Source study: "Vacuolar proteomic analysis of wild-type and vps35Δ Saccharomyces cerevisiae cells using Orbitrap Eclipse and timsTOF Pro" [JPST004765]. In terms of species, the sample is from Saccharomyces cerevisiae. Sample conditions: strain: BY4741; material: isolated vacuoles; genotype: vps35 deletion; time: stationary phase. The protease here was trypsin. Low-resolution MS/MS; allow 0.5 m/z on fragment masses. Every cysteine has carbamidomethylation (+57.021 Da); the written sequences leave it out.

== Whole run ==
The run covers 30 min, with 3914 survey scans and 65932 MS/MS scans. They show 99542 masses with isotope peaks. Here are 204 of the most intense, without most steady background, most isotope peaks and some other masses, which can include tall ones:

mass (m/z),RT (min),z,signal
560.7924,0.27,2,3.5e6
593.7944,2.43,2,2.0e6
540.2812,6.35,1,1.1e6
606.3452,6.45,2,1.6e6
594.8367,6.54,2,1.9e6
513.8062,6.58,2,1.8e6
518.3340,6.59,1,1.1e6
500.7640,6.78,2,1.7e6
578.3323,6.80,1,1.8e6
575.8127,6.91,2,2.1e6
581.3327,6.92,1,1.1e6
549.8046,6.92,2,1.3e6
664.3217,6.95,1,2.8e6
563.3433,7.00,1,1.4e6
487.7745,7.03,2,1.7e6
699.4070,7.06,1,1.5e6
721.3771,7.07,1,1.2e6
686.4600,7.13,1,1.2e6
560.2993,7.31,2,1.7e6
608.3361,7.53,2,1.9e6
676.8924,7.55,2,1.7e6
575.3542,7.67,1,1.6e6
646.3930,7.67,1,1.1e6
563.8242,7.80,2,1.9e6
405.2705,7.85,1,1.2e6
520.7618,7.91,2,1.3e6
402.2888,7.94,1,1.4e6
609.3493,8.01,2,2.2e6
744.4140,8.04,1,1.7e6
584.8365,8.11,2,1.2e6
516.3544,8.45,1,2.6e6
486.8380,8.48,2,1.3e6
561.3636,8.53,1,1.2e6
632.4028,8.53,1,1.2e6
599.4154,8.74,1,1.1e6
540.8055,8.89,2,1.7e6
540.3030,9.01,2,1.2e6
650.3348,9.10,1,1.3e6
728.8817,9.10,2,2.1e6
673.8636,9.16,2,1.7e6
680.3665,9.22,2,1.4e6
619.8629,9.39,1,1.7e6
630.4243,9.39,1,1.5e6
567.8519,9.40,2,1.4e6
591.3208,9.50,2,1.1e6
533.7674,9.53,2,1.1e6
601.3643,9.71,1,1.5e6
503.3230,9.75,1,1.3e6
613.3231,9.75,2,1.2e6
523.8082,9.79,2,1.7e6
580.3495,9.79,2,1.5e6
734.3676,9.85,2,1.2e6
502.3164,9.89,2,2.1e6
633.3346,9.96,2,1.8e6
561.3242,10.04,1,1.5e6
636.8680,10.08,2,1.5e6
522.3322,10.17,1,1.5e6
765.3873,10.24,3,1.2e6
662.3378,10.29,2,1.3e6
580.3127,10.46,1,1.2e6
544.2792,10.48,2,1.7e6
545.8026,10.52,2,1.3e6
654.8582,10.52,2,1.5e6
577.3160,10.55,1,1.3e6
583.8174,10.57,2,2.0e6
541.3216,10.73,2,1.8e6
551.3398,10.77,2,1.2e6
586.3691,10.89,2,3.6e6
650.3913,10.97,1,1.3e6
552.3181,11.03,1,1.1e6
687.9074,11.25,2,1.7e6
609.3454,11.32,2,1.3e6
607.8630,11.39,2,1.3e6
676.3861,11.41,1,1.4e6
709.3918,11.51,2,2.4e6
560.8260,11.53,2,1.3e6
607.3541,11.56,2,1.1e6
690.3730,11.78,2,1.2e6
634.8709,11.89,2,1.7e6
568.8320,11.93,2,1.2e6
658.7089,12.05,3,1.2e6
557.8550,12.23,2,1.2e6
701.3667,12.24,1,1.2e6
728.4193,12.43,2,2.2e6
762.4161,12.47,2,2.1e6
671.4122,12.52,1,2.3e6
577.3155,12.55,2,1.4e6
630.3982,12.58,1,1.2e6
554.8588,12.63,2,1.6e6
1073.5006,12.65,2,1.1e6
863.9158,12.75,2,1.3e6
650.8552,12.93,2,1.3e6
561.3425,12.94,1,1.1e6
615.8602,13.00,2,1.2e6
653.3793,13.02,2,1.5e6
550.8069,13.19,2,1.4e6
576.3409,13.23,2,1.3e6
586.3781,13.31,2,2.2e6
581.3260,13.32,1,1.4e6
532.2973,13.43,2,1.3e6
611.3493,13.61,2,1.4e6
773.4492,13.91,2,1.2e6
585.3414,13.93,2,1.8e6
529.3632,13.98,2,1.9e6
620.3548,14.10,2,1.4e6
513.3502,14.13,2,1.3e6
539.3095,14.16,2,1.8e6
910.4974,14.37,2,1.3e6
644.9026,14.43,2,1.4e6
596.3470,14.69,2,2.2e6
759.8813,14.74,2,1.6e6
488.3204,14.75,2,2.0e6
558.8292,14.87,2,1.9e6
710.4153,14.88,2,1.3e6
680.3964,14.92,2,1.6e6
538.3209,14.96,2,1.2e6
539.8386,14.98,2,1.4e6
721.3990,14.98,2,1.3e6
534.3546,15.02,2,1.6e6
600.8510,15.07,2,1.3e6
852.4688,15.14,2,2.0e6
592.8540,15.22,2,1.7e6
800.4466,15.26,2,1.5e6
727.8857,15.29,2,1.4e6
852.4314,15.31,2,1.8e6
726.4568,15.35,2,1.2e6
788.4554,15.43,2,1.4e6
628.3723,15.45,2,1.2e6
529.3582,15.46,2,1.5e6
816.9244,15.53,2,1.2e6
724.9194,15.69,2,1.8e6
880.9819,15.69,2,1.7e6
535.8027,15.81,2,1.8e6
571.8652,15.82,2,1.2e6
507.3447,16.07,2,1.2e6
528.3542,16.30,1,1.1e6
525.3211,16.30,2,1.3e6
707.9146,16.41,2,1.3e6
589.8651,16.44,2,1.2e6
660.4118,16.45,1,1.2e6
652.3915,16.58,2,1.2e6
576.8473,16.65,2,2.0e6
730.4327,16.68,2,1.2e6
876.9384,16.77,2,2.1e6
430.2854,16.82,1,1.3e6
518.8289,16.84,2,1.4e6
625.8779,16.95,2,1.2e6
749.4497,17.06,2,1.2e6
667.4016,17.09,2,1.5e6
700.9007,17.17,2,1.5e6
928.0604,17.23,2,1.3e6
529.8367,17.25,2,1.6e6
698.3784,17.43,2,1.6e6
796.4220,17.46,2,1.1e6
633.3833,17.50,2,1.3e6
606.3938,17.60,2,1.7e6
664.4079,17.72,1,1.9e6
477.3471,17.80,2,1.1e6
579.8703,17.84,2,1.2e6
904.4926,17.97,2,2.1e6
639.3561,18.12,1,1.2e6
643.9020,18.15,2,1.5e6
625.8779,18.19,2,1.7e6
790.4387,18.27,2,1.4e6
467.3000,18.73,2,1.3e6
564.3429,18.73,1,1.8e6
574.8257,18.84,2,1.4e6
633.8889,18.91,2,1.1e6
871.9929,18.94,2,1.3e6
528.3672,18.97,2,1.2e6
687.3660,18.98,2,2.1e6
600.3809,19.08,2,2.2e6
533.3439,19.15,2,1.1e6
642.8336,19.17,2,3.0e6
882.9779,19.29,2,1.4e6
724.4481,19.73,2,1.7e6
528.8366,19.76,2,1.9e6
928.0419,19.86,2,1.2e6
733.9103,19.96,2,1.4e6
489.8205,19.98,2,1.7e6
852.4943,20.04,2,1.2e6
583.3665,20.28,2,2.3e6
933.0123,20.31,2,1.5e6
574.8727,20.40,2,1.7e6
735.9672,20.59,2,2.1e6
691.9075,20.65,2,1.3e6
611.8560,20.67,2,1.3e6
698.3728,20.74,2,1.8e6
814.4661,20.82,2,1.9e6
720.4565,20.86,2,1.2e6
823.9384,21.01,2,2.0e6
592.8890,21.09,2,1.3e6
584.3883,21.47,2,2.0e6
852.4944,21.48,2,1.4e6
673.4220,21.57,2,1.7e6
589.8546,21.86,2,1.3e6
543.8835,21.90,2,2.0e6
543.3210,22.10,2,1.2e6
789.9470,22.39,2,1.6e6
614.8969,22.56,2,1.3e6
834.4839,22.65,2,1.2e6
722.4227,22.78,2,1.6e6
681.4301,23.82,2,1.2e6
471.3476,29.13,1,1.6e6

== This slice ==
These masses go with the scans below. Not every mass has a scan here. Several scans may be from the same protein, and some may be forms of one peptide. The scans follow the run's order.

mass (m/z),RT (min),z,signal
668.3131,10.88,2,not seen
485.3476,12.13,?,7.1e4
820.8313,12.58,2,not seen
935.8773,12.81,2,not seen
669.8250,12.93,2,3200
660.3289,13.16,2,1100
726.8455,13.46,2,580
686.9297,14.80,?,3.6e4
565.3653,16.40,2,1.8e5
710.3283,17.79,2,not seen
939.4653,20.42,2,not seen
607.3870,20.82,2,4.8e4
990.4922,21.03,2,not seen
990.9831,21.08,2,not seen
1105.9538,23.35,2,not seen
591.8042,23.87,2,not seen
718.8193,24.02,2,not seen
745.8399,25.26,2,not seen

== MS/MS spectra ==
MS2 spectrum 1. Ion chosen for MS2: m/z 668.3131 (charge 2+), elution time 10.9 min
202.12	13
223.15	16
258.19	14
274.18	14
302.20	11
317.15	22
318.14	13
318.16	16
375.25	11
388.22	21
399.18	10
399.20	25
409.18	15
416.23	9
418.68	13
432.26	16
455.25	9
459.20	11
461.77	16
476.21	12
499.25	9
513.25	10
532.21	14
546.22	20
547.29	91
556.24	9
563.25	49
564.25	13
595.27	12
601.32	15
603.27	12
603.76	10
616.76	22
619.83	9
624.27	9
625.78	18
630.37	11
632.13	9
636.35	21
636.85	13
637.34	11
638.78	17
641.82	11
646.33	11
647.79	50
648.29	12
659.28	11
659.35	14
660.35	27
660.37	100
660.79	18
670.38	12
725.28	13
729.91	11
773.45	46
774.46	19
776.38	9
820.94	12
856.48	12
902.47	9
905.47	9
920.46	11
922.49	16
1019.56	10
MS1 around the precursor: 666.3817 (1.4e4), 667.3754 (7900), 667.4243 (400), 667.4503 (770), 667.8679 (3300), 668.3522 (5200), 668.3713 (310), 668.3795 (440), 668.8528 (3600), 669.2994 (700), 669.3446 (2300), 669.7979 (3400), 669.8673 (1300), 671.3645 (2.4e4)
Proposed sequence: SNDVM[Oxidation]IIDNNGK (0.99)
Ions assigned:
432.26	y4
547.29	y5
660.37	y6
773.45	y7
920.46	y8
1019.56	y9
202.12	b2
317.15	b3
416.23	b4
563.25	b5
902.47	y8-H2O
399.20	b4-NH3
546.22	b5-NH3
388.22	a4
564.25	b5 13C
774.46	y7 13C

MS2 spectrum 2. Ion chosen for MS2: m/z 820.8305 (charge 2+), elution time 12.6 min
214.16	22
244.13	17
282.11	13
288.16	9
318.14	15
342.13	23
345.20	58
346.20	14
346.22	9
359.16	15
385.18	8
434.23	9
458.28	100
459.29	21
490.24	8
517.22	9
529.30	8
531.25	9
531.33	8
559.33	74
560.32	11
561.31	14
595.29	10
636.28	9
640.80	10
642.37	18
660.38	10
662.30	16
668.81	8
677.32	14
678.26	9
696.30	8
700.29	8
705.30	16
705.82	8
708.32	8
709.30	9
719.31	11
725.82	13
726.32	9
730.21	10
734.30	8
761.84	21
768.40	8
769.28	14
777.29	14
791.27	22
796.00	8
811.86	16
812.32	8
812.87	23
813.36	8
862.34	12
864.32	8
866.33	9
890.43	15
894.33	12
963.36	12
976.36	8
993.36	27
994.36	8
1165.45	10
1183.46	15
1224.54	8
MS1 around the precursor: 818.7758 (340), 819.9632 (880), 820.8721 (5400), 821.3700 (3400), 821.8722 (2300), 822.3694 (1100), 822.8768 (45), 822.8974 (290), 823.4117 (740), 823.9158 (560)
Proposed sequence: NVMITTDDDSDQDAT (0.99)
Ions assigned:
434.23	y4
636.28	y6
866.33	y8
1183.46	y11
214.16	b2
345.20	b3
458.28	b4
559.33	b5
660.38	b6
890.43	b8
288.16	y3-H2O
734.30	y7-NH3
963.36	y9-H2O
1165.45	y11-H2O
642.37	b6-H2O
531.25	y5-H2O or a5
811.86	p-H2O^2
459.29	b4 13C
560.32	b5 13C

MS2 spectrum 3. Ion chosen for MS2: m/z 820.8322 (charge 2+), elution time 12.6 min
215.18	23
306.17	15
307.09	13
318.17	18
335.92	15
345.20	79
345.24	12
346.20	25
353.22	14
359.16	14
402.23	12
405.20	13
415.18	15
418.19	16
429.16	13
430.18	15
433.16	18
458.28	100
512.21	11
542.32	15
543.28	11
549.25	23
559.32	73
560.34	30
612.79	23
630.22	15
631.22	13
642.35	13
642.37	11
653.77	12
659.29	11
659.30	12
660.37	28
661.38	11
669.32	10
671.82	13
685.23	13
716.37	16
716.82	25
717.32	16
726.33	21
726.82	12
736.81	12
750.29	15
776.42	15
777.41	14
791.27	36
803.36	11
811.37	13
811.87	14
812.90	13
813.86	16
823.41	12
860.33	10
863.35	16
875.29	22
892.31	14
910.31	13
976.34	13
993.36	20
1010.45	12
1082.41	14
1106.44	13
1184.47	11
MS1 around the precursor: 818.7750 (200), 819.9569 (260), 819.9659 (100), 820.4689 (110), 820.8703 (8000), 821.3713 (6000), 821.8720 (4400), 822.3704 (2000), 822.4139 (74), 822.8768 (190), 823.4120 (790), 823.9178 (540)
The same precursor as scan 2 and at about the same time. Recurring here: that scan's b3, b4, b5 and b6.
Proposed sequence: NVMITTDDDSDQDAT (0.55)
Ions assigned:
306.17	y3
549.25	y5
1082.41	y10
345.20	b3
458.28	b4
559.32	b5
660.37	b6
542.32	b5-NH3
642.35	b6-H2O
430.18	a4
811.87	p-H2O^2
560.34	b5 13C
661.38	b6 13C

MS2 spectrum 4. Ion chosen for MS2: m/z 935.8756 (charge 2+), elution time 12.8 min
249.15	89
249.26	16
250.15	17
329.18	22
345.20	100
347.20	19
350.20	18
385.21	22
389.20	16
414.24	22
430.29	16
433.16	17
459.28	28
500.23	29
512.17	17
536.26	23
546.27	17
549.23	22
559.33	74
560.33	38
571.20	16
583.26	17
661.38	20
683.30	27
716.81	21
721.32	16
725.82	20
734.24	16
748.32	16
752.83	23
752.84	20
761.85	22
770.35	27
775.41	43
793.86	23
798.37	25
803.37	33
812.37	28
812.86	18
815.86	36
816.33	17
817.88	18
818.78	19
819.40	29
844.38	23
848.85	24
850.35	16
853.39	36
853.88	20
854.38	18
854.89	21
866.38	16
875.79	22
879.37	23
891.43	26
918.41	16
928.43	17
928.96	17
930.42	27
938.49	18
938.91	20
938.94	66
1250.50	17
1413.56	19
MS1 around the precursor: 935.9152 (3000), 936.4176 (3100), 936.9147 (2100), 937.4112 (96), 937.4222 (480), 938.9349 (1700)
Compared with scan 2, the neutral mass is about 230.09 Da heavier. Recurring here: scan 2's b3 and b5. Shifted by that mass: that scan's y6 to 866.38 (y8 here), y11 to 1413.56 (y13 here).
Proposed sequence: NVMITTDDDSDQDATTE (0.99)
Ions assigned:
249.15	y2
350.20	y3
536.26	y5
866.38	y8
1413.56	y13
345.20	b3
559.33	b5
775.41	b7
430.29	a4

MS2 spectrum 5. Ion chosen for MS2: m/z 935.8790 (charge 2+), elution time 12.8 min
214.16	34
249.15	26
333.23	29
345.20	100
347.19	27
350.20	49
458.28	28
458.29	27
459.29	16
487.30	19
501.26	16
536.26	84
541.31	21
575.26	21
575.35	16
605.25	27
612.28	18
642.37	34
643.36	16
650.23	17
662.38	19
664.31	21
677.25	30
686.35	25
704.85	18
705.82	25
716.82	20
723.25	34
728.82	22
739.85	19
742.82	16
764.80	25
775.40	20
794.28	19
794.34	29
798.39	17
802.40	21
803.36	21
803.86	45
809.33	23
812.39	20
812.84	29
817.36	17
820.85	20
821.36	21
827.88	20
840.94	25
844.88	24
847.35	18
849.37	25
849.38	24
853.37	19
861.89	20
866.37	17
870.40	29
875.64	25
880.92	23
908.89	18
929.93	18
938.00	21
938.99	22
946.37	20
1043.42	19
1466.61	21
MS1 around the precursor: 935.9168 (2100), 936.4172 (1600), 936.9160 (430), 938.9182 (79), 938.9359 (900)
Same precursor as scan 4 and at about the same time. The peaks in common include that scan's b3, b7, y2, y3, y5 and y8.
Proposed sequence: NVMITTDDDSDQDATTE (0.99)
Ions assigned:
249.15	y2
350.20	y3
536.26	y5
664.31	y6
866.37	y8
214.16	b2
345.20	b3
458.28	b4
775.40	b7
849.37	y8-NH3
541.31	b5-H2O
642.37	b6-H2O

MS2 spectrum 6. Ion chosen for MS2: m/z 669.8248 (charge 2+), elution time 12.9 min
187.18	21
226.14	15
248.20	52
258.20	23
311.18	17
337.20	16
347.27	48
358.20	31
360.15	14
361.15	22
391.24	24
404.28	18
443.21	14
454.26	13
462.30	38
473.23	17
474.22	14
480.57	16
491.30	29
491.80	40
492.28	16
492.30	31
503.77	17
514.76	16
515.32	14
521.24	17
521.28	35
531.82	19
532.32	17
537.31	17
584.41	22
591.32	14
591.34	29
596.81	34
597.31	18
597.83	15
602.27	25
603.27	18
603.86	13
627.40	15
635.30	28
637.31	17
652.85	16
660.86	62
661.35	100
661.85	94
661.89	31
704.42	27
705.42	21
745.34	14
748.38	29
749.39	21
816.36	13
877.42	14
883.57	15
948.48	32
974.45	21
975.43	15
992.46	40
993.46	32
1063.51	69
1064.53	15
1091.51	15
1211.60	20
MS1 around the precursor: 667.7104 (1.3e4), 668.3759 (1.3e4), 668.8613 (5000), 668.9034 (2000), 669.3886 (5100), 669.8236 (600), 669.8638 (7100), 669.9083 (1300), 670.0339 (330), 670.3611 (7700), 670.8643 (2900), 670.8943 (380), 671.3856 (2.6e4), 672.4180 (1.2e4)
Proposed sequence: KFDEDLEDVTK (0.99)
Ions assigned:
347.27	y3
462.30	y4
591.34	y5
704.42	y6
948.48	y8
1063.51	y9
532.32	y9^2
391.24	b3
635.30	b5
748.38	b6
877.42	b7
992.46	b8
1091.51	b9
258.20	b2-H2O
974.45	b8-H2O
492.30	a4
248.20	y2 or a2
596.81	b10^2 or y10-H2O^2
660.86	p-H2O^2
993.46	b8 13C
1064.53	y9 13C

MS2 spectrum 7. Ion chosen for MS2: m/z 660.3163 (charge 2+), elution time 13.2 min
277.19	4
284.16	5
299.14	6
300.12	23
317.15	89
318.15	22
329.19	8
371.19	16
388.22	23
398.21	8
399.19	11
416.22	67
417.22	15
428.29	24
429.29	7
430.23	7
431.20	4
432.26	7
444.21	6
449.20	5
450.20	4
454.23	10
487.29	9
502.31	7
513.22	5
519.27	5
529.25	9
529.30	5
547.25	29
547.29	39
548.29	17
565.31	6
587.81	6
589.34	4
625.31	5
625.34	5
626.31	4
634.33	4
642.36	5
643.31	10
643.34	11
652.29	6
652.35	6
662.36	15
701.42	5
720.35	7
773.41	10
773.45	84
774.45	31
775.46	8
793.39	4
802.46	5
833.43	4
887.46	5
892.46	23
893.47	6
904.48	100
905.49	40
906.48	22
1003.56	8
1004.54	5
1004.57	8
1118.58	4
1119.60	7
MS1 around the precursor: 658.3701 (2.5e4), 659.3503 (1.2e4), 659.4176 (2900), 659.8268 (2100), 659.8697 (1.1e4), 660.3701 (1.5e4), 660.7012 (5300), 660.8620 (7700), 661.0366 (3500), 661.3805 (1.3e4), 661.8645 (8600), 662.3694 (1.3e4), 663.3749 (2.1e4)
Relative to scan 1, the neutral mass is about 15.99 Da lighter. The peaks in common include scan 1's b3, b4, y4 and y7. Moved by the same mass: that scan's y8 to 904.48, y9 to 1003.56.
Proposed sequence: SNDVMIIDNNGK (0.99)
Ions assigned:
432.26	y4
773.45	y7
904.48	y8
1003.56	y9
502.31	y9^2
1118.58	y10
317.15	b3
416.22	b4
887.46	y8-NH3
299.14	b3-H2O
300.12	b3-NH3
398.21	b4-H2O
399.19	b4-NH3
388.22	a4
519.27	a5
529.25	b5-H2O or y5-H2O
547.25	b5 or y5
643.31	b6-NH3 or y6-NH3
417.22	b4 13C
774.45	y7 13C
905.49	y8 13C
1004.54	y9 13C

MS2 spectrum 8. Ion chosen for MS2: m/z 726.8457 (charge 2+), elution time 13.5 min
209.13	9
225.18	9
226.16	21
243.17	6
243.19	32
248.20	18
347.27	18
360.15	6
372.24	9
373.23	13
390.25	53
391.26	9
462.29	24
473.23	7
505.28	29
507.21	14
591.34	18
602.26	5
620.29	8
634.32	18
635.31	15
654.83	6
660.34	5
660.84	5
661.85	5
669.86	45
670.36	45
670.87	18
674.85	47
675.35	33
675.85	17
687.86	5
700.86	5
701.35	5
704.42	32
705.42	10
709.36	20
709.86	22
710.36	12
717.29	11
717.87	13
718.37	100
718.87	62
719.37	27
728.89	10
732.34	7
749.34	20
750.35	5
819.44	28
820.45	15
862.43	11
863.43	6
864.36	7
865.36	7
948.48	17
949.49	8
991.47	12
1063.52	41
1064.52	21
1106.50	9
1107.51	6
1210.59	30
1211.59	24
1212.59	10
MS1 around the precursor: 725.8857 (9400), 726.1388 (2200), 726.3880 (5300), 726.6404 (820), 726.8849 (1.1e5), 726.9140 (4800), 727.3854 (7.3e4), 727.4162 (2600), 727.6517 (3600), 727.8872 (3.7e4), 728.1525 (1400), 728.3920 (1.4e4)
Against scan 6, the neutral mass is about 114.04 Da heavier. The peaks in common include scan 6's y3, y4, y5, y6, y8 and y9. Moved by the same mass: scan 6's b3 to 505.28 (b4 here), b5 to 749.34 (b6 here), b6 to 862.43 (b7 here), b7 to 991.47 (b8 here), b8 to 1106.50 (b9 here).
Proposed sequence: NKFDEDLEDVTK (0.99)
Ions assigned:
248.20	y2
347.27	y3
462.29	y4
591.34	y5
704.42	y6
819.44	y7
948.48	y8
1063.52	y9
1210.59	y10
669.86	y11^2
243.19	b2
390.25	b3
505.28	b4
634.32	b5
749.34	b6
862.43	b7
991.47	b8
1106.50	b9
660.84	y11-H2O^2
225.18	b2-H2O
226.16	b2-NH3
372.24	b3-H2O
373.23	b3-NH3
732.34	b6-NH3
717.87	p-H2O^2
391.26	b3 13C
705.42	y6 13C
750.35	b6 13C
820.45	y7 13C
863.43	b7 13C
949.49	y8 13C
1064.52	y9 13C
1107.51	b9 13C
1211.59	y10 13C

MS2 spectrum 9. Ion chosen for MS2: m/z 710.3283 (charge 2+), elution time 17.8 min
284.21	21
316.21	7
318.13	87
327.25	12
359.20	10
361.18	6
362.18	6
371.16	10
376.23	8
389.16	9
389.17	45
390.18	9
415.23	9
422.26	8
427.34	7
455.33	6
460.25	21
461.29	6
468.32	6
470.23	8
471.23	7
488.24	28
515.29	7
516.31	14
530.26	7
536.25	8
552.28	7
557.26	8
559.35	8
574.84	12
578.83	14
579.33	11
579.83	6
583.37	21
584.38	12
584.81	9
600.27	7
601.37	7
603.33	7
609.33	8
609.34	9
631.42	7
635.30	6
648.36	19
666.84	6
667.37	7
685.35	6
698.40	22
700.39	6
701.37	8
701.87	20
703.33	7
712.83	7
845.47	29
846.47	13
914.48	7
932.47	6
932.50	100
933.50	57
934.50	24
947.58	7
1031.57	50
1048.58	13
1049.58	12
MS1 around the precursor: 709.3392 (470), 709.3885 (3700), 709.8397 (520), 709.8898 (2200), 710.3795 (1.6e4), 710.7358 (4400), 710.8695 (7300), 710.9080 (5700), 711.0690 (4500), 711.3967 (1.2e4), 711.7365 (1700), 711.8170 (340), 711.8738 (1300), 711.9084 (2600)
Proposed sequence: SDDAVSFDWIHK (0.99)
Ions assigned:
284.21	y2
583.37	y4
698.40	y5
845.47	y6
932.50	y7
1031.57	y8
516.31	y8^2
609.34	y10^2
666.84	y11^2
318.13	b3
389.17	b4
488.24	b5
914.48	y7-H2O
371.16	b4-H2O
470.23	b5-H2O
557.26	b6-H2O
361.18	a4
460.25	a5
701.37	p-H2O^2
390.18	b4 13C
846.47	y6 13C
933.50	y7 13C

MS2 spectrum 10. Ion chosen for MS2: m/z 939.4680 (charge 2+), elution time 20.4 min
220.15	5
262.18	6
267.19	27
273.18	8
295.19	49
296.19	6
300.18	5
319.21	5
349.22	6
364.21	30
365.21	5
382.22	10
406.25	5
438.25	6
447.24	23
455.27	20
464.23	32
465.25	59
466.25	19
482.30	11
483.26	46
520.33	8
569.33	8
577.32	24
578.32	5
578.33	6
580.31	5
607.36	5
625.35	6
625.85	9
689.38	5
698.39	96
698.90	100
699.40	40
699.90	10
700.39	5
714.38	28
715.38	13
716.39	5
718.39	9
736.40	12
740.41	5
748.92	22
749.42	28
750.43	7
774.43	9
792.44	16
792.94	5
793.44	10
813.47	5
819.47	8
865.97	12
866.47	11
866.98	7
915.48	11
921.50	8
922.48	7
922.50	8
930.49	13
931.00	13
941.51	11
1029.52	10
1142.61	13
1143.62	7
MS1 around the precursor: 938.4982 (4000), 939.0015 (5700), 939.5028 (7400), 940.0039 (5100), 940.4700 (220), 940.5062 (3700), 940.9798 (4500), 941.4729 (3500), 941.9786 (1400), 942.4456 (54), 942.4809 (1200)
Proposed sequence: FFSTPGVIDSLHLDSDK (0.99)
Ions assigned:
262.18	y2
349.22	y3
464.23	y4
577.32	y5
714.38	y6
1029.52	y9
1142.61	y10
698.39	y13^2
748.92	y14^2
792.44	y15^2
865.97	y16^2
295.19	b2
382.22	b3
483.26	b4
580.31	b5
736.40	b7
447.24	y4-NH3
689.38	y13-H2O^2
364.21	b3-H2O
465.25	b4-H2O
718.39	b7-H2O
267.19	a2
455.27	a4
930.49	p-H2O^2
466.25	b4-H2O 13C
578.32	y5 13C
715.38	y6 13C
1143.62	y10 13C

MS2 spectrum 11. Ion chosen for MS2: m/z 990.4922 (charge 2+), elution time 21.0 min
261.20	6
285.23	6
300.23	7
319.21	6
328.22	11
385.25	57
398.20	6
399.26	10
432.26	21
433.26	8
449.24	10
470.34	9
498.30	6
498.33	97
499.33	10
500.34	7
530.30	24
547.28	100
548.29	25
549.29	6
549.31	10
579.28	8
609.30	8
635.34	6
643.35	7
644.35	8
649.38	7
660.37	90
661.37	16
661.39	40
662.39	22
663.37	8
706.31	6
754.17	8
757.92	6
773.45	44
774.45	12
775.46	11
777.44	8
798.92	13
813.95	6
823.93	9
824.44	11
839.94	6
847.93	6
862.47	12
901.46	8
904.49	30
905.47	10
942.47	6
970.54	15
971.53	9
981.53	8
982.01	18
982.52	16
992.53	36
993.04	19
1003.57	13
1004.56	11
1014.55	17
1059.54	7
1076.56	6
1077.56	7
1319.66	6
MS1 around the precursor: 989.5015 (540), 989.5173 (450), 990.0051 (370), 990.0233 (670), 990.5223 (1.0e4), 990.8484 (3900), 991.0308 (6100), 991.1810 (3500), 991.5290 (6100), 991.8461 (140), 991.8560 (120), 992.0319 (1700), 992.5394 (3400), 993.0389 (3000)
Against scan 7, this peptide measures about 660.35 Da heavier. Shared peaks include that scan's y4, y7, y8 and y9. Shifted by that mass: that scan's b4 to 1076.56 (b10 here).
Proposed sequence: GIVDIYSNDVMIIDNNGK (0.99)
Ions assigned:
432.26	y4
547.28	y5
660.37	y6
773.45	y7
904.49	y8
1003.57	y9
1319.66	y12
385.25	b4
498.33	b5
661.37	b6
862.47	b8
1076.56	b10
300.23	y3-H2O
530.30	y5-NH3
644.35	b6-NH3
1059.54	b10-NH3
470.34	a5
981.53	p-H2O^2
433.26	y4 13C
499.33	b5 13C
548.29	y5 13C
774.45	y7 13C
905.47	y8 13C

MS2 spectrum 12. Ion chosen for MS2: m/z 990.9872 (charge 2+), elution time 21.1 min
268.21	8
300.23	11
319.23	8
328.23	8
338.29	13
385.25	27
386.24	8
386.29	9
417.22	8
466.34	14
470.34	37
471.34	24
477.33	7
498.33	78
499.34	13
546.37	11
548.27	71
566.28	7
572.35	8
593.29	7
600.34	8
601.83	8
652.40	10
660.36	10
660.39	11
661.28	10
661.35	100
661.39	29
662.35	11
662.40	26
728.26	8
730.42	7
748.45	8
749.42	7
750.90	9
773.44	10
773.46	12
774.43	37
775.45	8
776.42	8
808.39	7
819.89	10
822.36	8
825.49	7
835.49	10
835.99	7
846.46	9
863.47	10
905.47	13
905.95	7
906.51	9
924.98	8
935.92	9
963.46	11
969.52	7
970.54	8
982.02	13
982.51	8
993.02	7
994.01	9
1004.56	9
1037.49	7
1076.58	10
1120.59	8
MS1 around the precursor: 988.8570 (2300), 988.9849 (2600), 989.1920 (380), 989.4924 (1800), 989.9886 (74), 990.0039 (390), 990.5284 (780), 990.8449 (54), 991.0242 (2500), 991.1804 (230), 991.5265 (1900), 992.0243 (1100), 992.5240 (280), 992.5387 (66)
Relative to scan 11, the neutral mass is about 0.99 Da heavier. Recurring here: that scan's b4, b5 and b10.
Proposed sequence: GIVDIYSNDVMIIDNN[Deamidated]GK (0.70); GIVDIYSNDVMIIDN[Deamidated]NGK (0.10)
Ions assigned (first sequence):
319.23	y3
548.27	y5
774.43	y7
905.47	y8
1004.56	y9
905.95	y16^2
385.25	b4
498.33	b5
748.45	b7
1076.58	b10
730.42	b7-H2O
470.34	a5
661.35	y6 or b6
982.02	p-H2O^2
386.24	b4 13C
499.34	b5 13C
775.45	y7 13C

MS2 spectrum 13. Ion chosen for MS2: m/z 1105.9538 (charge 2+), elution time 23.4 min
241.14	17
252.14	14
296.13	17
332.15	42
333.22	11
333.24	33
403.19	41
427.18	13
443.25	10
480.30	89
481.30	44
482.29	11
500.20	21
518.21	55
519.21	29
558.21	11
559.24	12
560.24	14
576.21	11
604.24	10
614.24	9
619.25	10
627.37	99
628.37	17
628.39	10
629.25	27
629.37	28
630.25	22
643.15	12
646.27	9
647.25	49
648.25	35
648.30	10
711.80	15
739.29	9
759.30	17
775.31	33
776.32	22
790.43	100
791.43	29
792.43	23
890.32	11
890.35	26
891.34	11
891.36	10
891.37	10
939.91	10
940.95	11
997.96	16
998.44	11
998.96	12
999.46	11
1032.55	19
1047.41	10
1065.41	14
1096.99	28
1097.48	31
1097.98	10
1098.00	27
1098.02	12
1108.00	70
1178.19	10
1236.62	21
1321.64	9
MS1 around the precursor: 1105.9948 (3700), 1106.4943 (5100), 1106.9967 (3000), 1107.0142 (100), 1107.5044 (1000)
Proposed sequence: SEDADEQDSSDLEYFFWK (0.99)
Ions assigned:
333.24	y2
480.30	y3
627.37	y4
790.43	y5
1032.55	y7
1321.64	y10
997.96	y16^2
332.15	b3
403.19	b4
518.21	b5
647.25	b6
775.31	b7
890.35	b8
500.20	b5-H2O
629.25	b6-H2O
1047.41	b10-NH3
619.25	a6
1096.99	p-H2O^2
628.37	y4 13C
776.32	b7 13C
791.43	y5 13C
891.34	b8 13C

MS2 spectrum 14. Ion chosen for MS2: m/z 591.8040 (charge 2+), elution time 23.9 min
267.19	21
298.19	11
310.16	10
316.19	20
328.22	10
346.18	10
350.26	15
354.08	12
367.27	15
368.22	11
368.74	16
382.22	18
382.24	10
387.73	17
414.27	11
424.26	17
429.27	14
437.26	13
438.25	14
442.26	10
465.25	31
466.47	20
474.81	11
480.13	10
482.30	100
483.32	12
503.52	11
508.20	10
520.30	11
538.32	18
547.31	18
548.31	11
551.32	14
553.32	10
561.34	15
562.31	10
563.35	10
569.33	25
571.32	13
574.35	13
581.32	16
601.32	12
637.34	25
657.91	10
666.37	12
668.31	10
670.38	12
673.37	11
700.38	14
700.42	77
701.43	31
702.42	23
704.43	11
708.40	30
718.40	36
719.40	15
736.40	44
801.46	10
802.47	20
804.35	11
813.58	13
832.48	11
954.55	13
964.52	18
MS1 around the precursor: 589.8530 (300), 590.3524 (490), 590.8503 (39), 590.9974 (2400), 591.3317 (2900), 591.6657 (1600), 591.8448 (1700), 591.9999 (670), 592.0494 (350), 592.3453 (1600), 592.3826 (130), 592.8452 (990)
Proposed sequence: FFSTPGVIDSL (0.99)
Ions assigned:
700.42	y7
801.46	y8
382.22	b3
637.34	b6
736.40	b7
964.52	b9
316.19	y3-H2O
429.27	y4-H2O
465.25	b4-H2O
718.40	b7-H2O
267.19	a2
701.43	y7 13C
719.40	b7-H2O 13C

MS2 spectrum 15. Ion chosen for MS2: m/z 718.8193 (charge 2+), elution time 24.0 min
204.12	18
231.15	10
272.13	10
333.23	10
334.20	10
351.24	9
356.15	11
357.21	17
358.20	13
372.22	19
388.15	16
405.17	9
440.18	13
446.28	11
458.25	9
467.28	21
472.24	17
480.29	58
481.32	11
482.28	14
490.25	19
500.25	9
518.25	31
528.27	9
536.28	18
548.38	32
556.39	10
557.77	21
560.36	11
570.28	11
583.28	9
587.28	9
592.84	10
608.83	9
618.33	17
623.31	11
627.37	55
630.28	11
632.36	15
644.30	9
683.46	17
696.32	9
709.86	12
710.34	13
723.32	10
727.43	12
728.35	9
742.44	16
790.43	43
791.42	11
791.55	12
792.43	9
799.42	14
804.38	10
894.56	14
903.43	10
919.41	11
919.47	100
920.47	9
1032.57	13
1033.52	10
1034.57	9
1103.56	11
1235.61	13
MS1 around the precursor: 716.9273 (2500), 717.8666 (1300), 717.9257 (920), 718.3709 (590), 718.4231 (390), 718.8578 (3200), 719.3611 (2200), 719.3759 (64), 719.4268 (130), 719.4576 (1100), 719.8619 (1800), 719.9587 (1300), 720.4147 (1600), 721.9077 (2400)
Relative to scan 13, this peptide measures about 774.27 Da lighter. Shared peaks include that scan's y2, y3, y4, y5 and y7.
Proposed sequence: DSSDLEYFFWK (0.99)
Ions assigned:
333.23	y2
480.29	y3
627.37	y4
790.43	y5
919.47	y6
1032.57	y7
405.17	b4
518.25	b5
272.13	b3-H2O
500.25	b5-H2O
490.25	a5
709.86	p-H2O^2
481.32	y3 13C
791.42	y5 13C
920.47	y6 13C
1033.52	y7 13C

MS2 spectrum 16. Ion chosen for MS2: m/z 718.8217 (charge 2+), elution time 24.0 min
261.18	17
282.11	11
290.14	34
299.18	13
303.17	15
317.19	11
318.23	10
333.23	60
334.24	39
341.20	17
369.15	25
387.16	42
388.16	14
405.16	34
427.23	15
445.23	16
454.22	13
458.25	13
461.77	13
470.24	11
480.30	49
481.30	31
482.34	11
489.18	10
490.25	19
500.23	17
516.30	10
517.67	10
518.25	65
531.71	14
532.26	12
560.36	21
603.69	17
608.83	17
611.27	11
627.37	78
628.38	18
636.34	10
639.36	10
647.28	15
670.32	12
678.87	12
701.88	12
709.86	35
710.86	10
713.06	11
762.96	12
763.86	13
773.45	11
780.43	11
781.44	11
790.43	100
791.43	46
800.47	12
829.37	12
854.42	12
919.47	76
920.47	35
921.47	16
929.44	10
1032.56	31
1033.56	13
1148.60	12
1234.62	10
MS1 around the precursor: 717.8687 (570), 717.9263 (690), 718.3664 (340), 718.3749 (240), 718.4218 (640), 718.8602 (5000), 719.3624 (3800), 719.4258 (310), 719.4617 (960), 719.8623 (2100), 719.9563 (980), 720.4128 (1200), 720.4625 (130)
Same precursor as scan 15 and at about the same time. Shared peaks include scan 15's b4, b5, y2, y3, y4, y5, y6 and y7.
Proposed sequence: DSSDLEYFFWK (0.99)
Ions assigned:
333.23	y2
480.30	y3
627.37	y4
790.43	y5
919.47	y6
1032.56	y7
1234.62	y9
290.14	b3
405.16	b4
518.25	b5
647.28	b6
773.45	y5-NH3
387.16	b4-H2O
500.23	b5-H2O
490.25	a5
929.44	a8
709.86	p-H2O^2
388.16	b4-H2O 13C
628.38	y4 13C
791.43	y5 13C
920.47	y6 13C
1033.56	y7 13C

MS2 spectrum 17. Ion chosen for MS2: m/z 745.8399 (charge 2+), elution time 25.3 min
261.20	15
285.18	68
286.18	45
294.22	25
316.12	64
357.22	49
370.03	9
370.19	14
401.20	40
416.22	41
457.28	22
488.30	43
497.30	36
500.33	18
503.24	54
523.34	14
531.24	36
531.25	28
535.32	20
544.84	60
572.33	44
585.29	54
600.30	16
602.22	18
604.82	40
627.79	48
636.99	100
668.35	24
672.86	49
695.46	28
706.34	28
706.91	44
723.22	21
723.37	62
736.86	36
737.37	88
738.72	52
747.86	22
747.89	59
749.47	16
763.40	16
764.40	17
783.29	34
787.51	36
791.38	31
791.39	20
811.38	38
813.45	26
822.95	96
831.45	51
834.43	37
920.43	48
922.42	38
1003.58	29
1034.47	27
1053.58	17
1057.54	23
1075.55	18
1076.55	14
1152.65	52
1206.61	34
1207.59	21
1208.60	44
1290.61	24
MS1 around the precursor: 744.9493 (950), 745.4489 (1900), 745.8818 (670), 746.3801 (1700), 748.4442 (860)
Proposed sequence: HFMDFLENYFK (0.99)
Ions assigned:
294.22	y2
457.28	y3
813.45	y6
1075.55	y8
1206.61	y9
285.18	b2
416.22	b3
531.24	b4
791.38	b6
920.43	b7
1034.47	b8
1057.54	y8-H2O
668.35	y10-H2O^2
763.40	a6
736.86	p-H2O^2
1076.55	y8 13C
1207.59	y9 13C

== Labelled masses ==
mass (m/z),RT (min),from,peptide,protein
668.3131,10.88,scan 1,SNDVM[Oxidation]IIDNNGK,KEX1
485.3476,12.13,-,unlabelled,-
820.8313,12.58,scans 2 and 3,NVMITTDDDSDQDAT,KEX1
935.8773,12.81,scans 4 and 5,NVMITTDDDSDQDATTE,KEX1
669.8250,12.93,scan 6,KFDEDLEDVTK,KEX1
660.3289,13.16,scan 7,SNDVMIIDNNGK,KEX1
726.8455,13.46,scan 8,NKFDEDLEDVTK,KEX1
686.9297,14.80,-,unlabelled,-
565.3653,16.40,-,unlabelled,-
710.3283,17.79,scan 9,SDDAVSFDWIHK,KEX1
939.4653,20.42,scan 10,FFSTPGVIDSLHLDSDK,KEX1
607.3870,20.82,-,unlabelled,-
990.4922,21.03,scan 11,GIVDIYSNDVMIIDNNGK,KEX1
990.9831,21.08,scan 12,GIVDIYSNDVMIIDNN[Deamidated]GK (uncertain),"KEX1, if the peptide is right"
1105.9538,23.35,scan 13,SEDADEQDSSDLEYFFWK,KEX1
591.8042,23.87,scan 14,FFSTPGVIDSL,KEX1
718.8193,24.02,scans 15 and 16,DSSDLEYFFWK,KEX1
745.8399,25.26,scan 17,HFMDFLENYFK,KEX1

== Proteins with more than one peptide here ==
- Scans 1, 2, 4, 5, 6, 7, 8, 9, 10, 11, 13, 14, 15, 16 and 17: 12 peptides of Pheromone-processing carboxypeptidase KEX1 (KEX1, P09620). These scans cover residues 60-77, 160-182, 344-360, 429-440 and 482-516 of its 729 residues. Scans 3 and 12 may belong here too.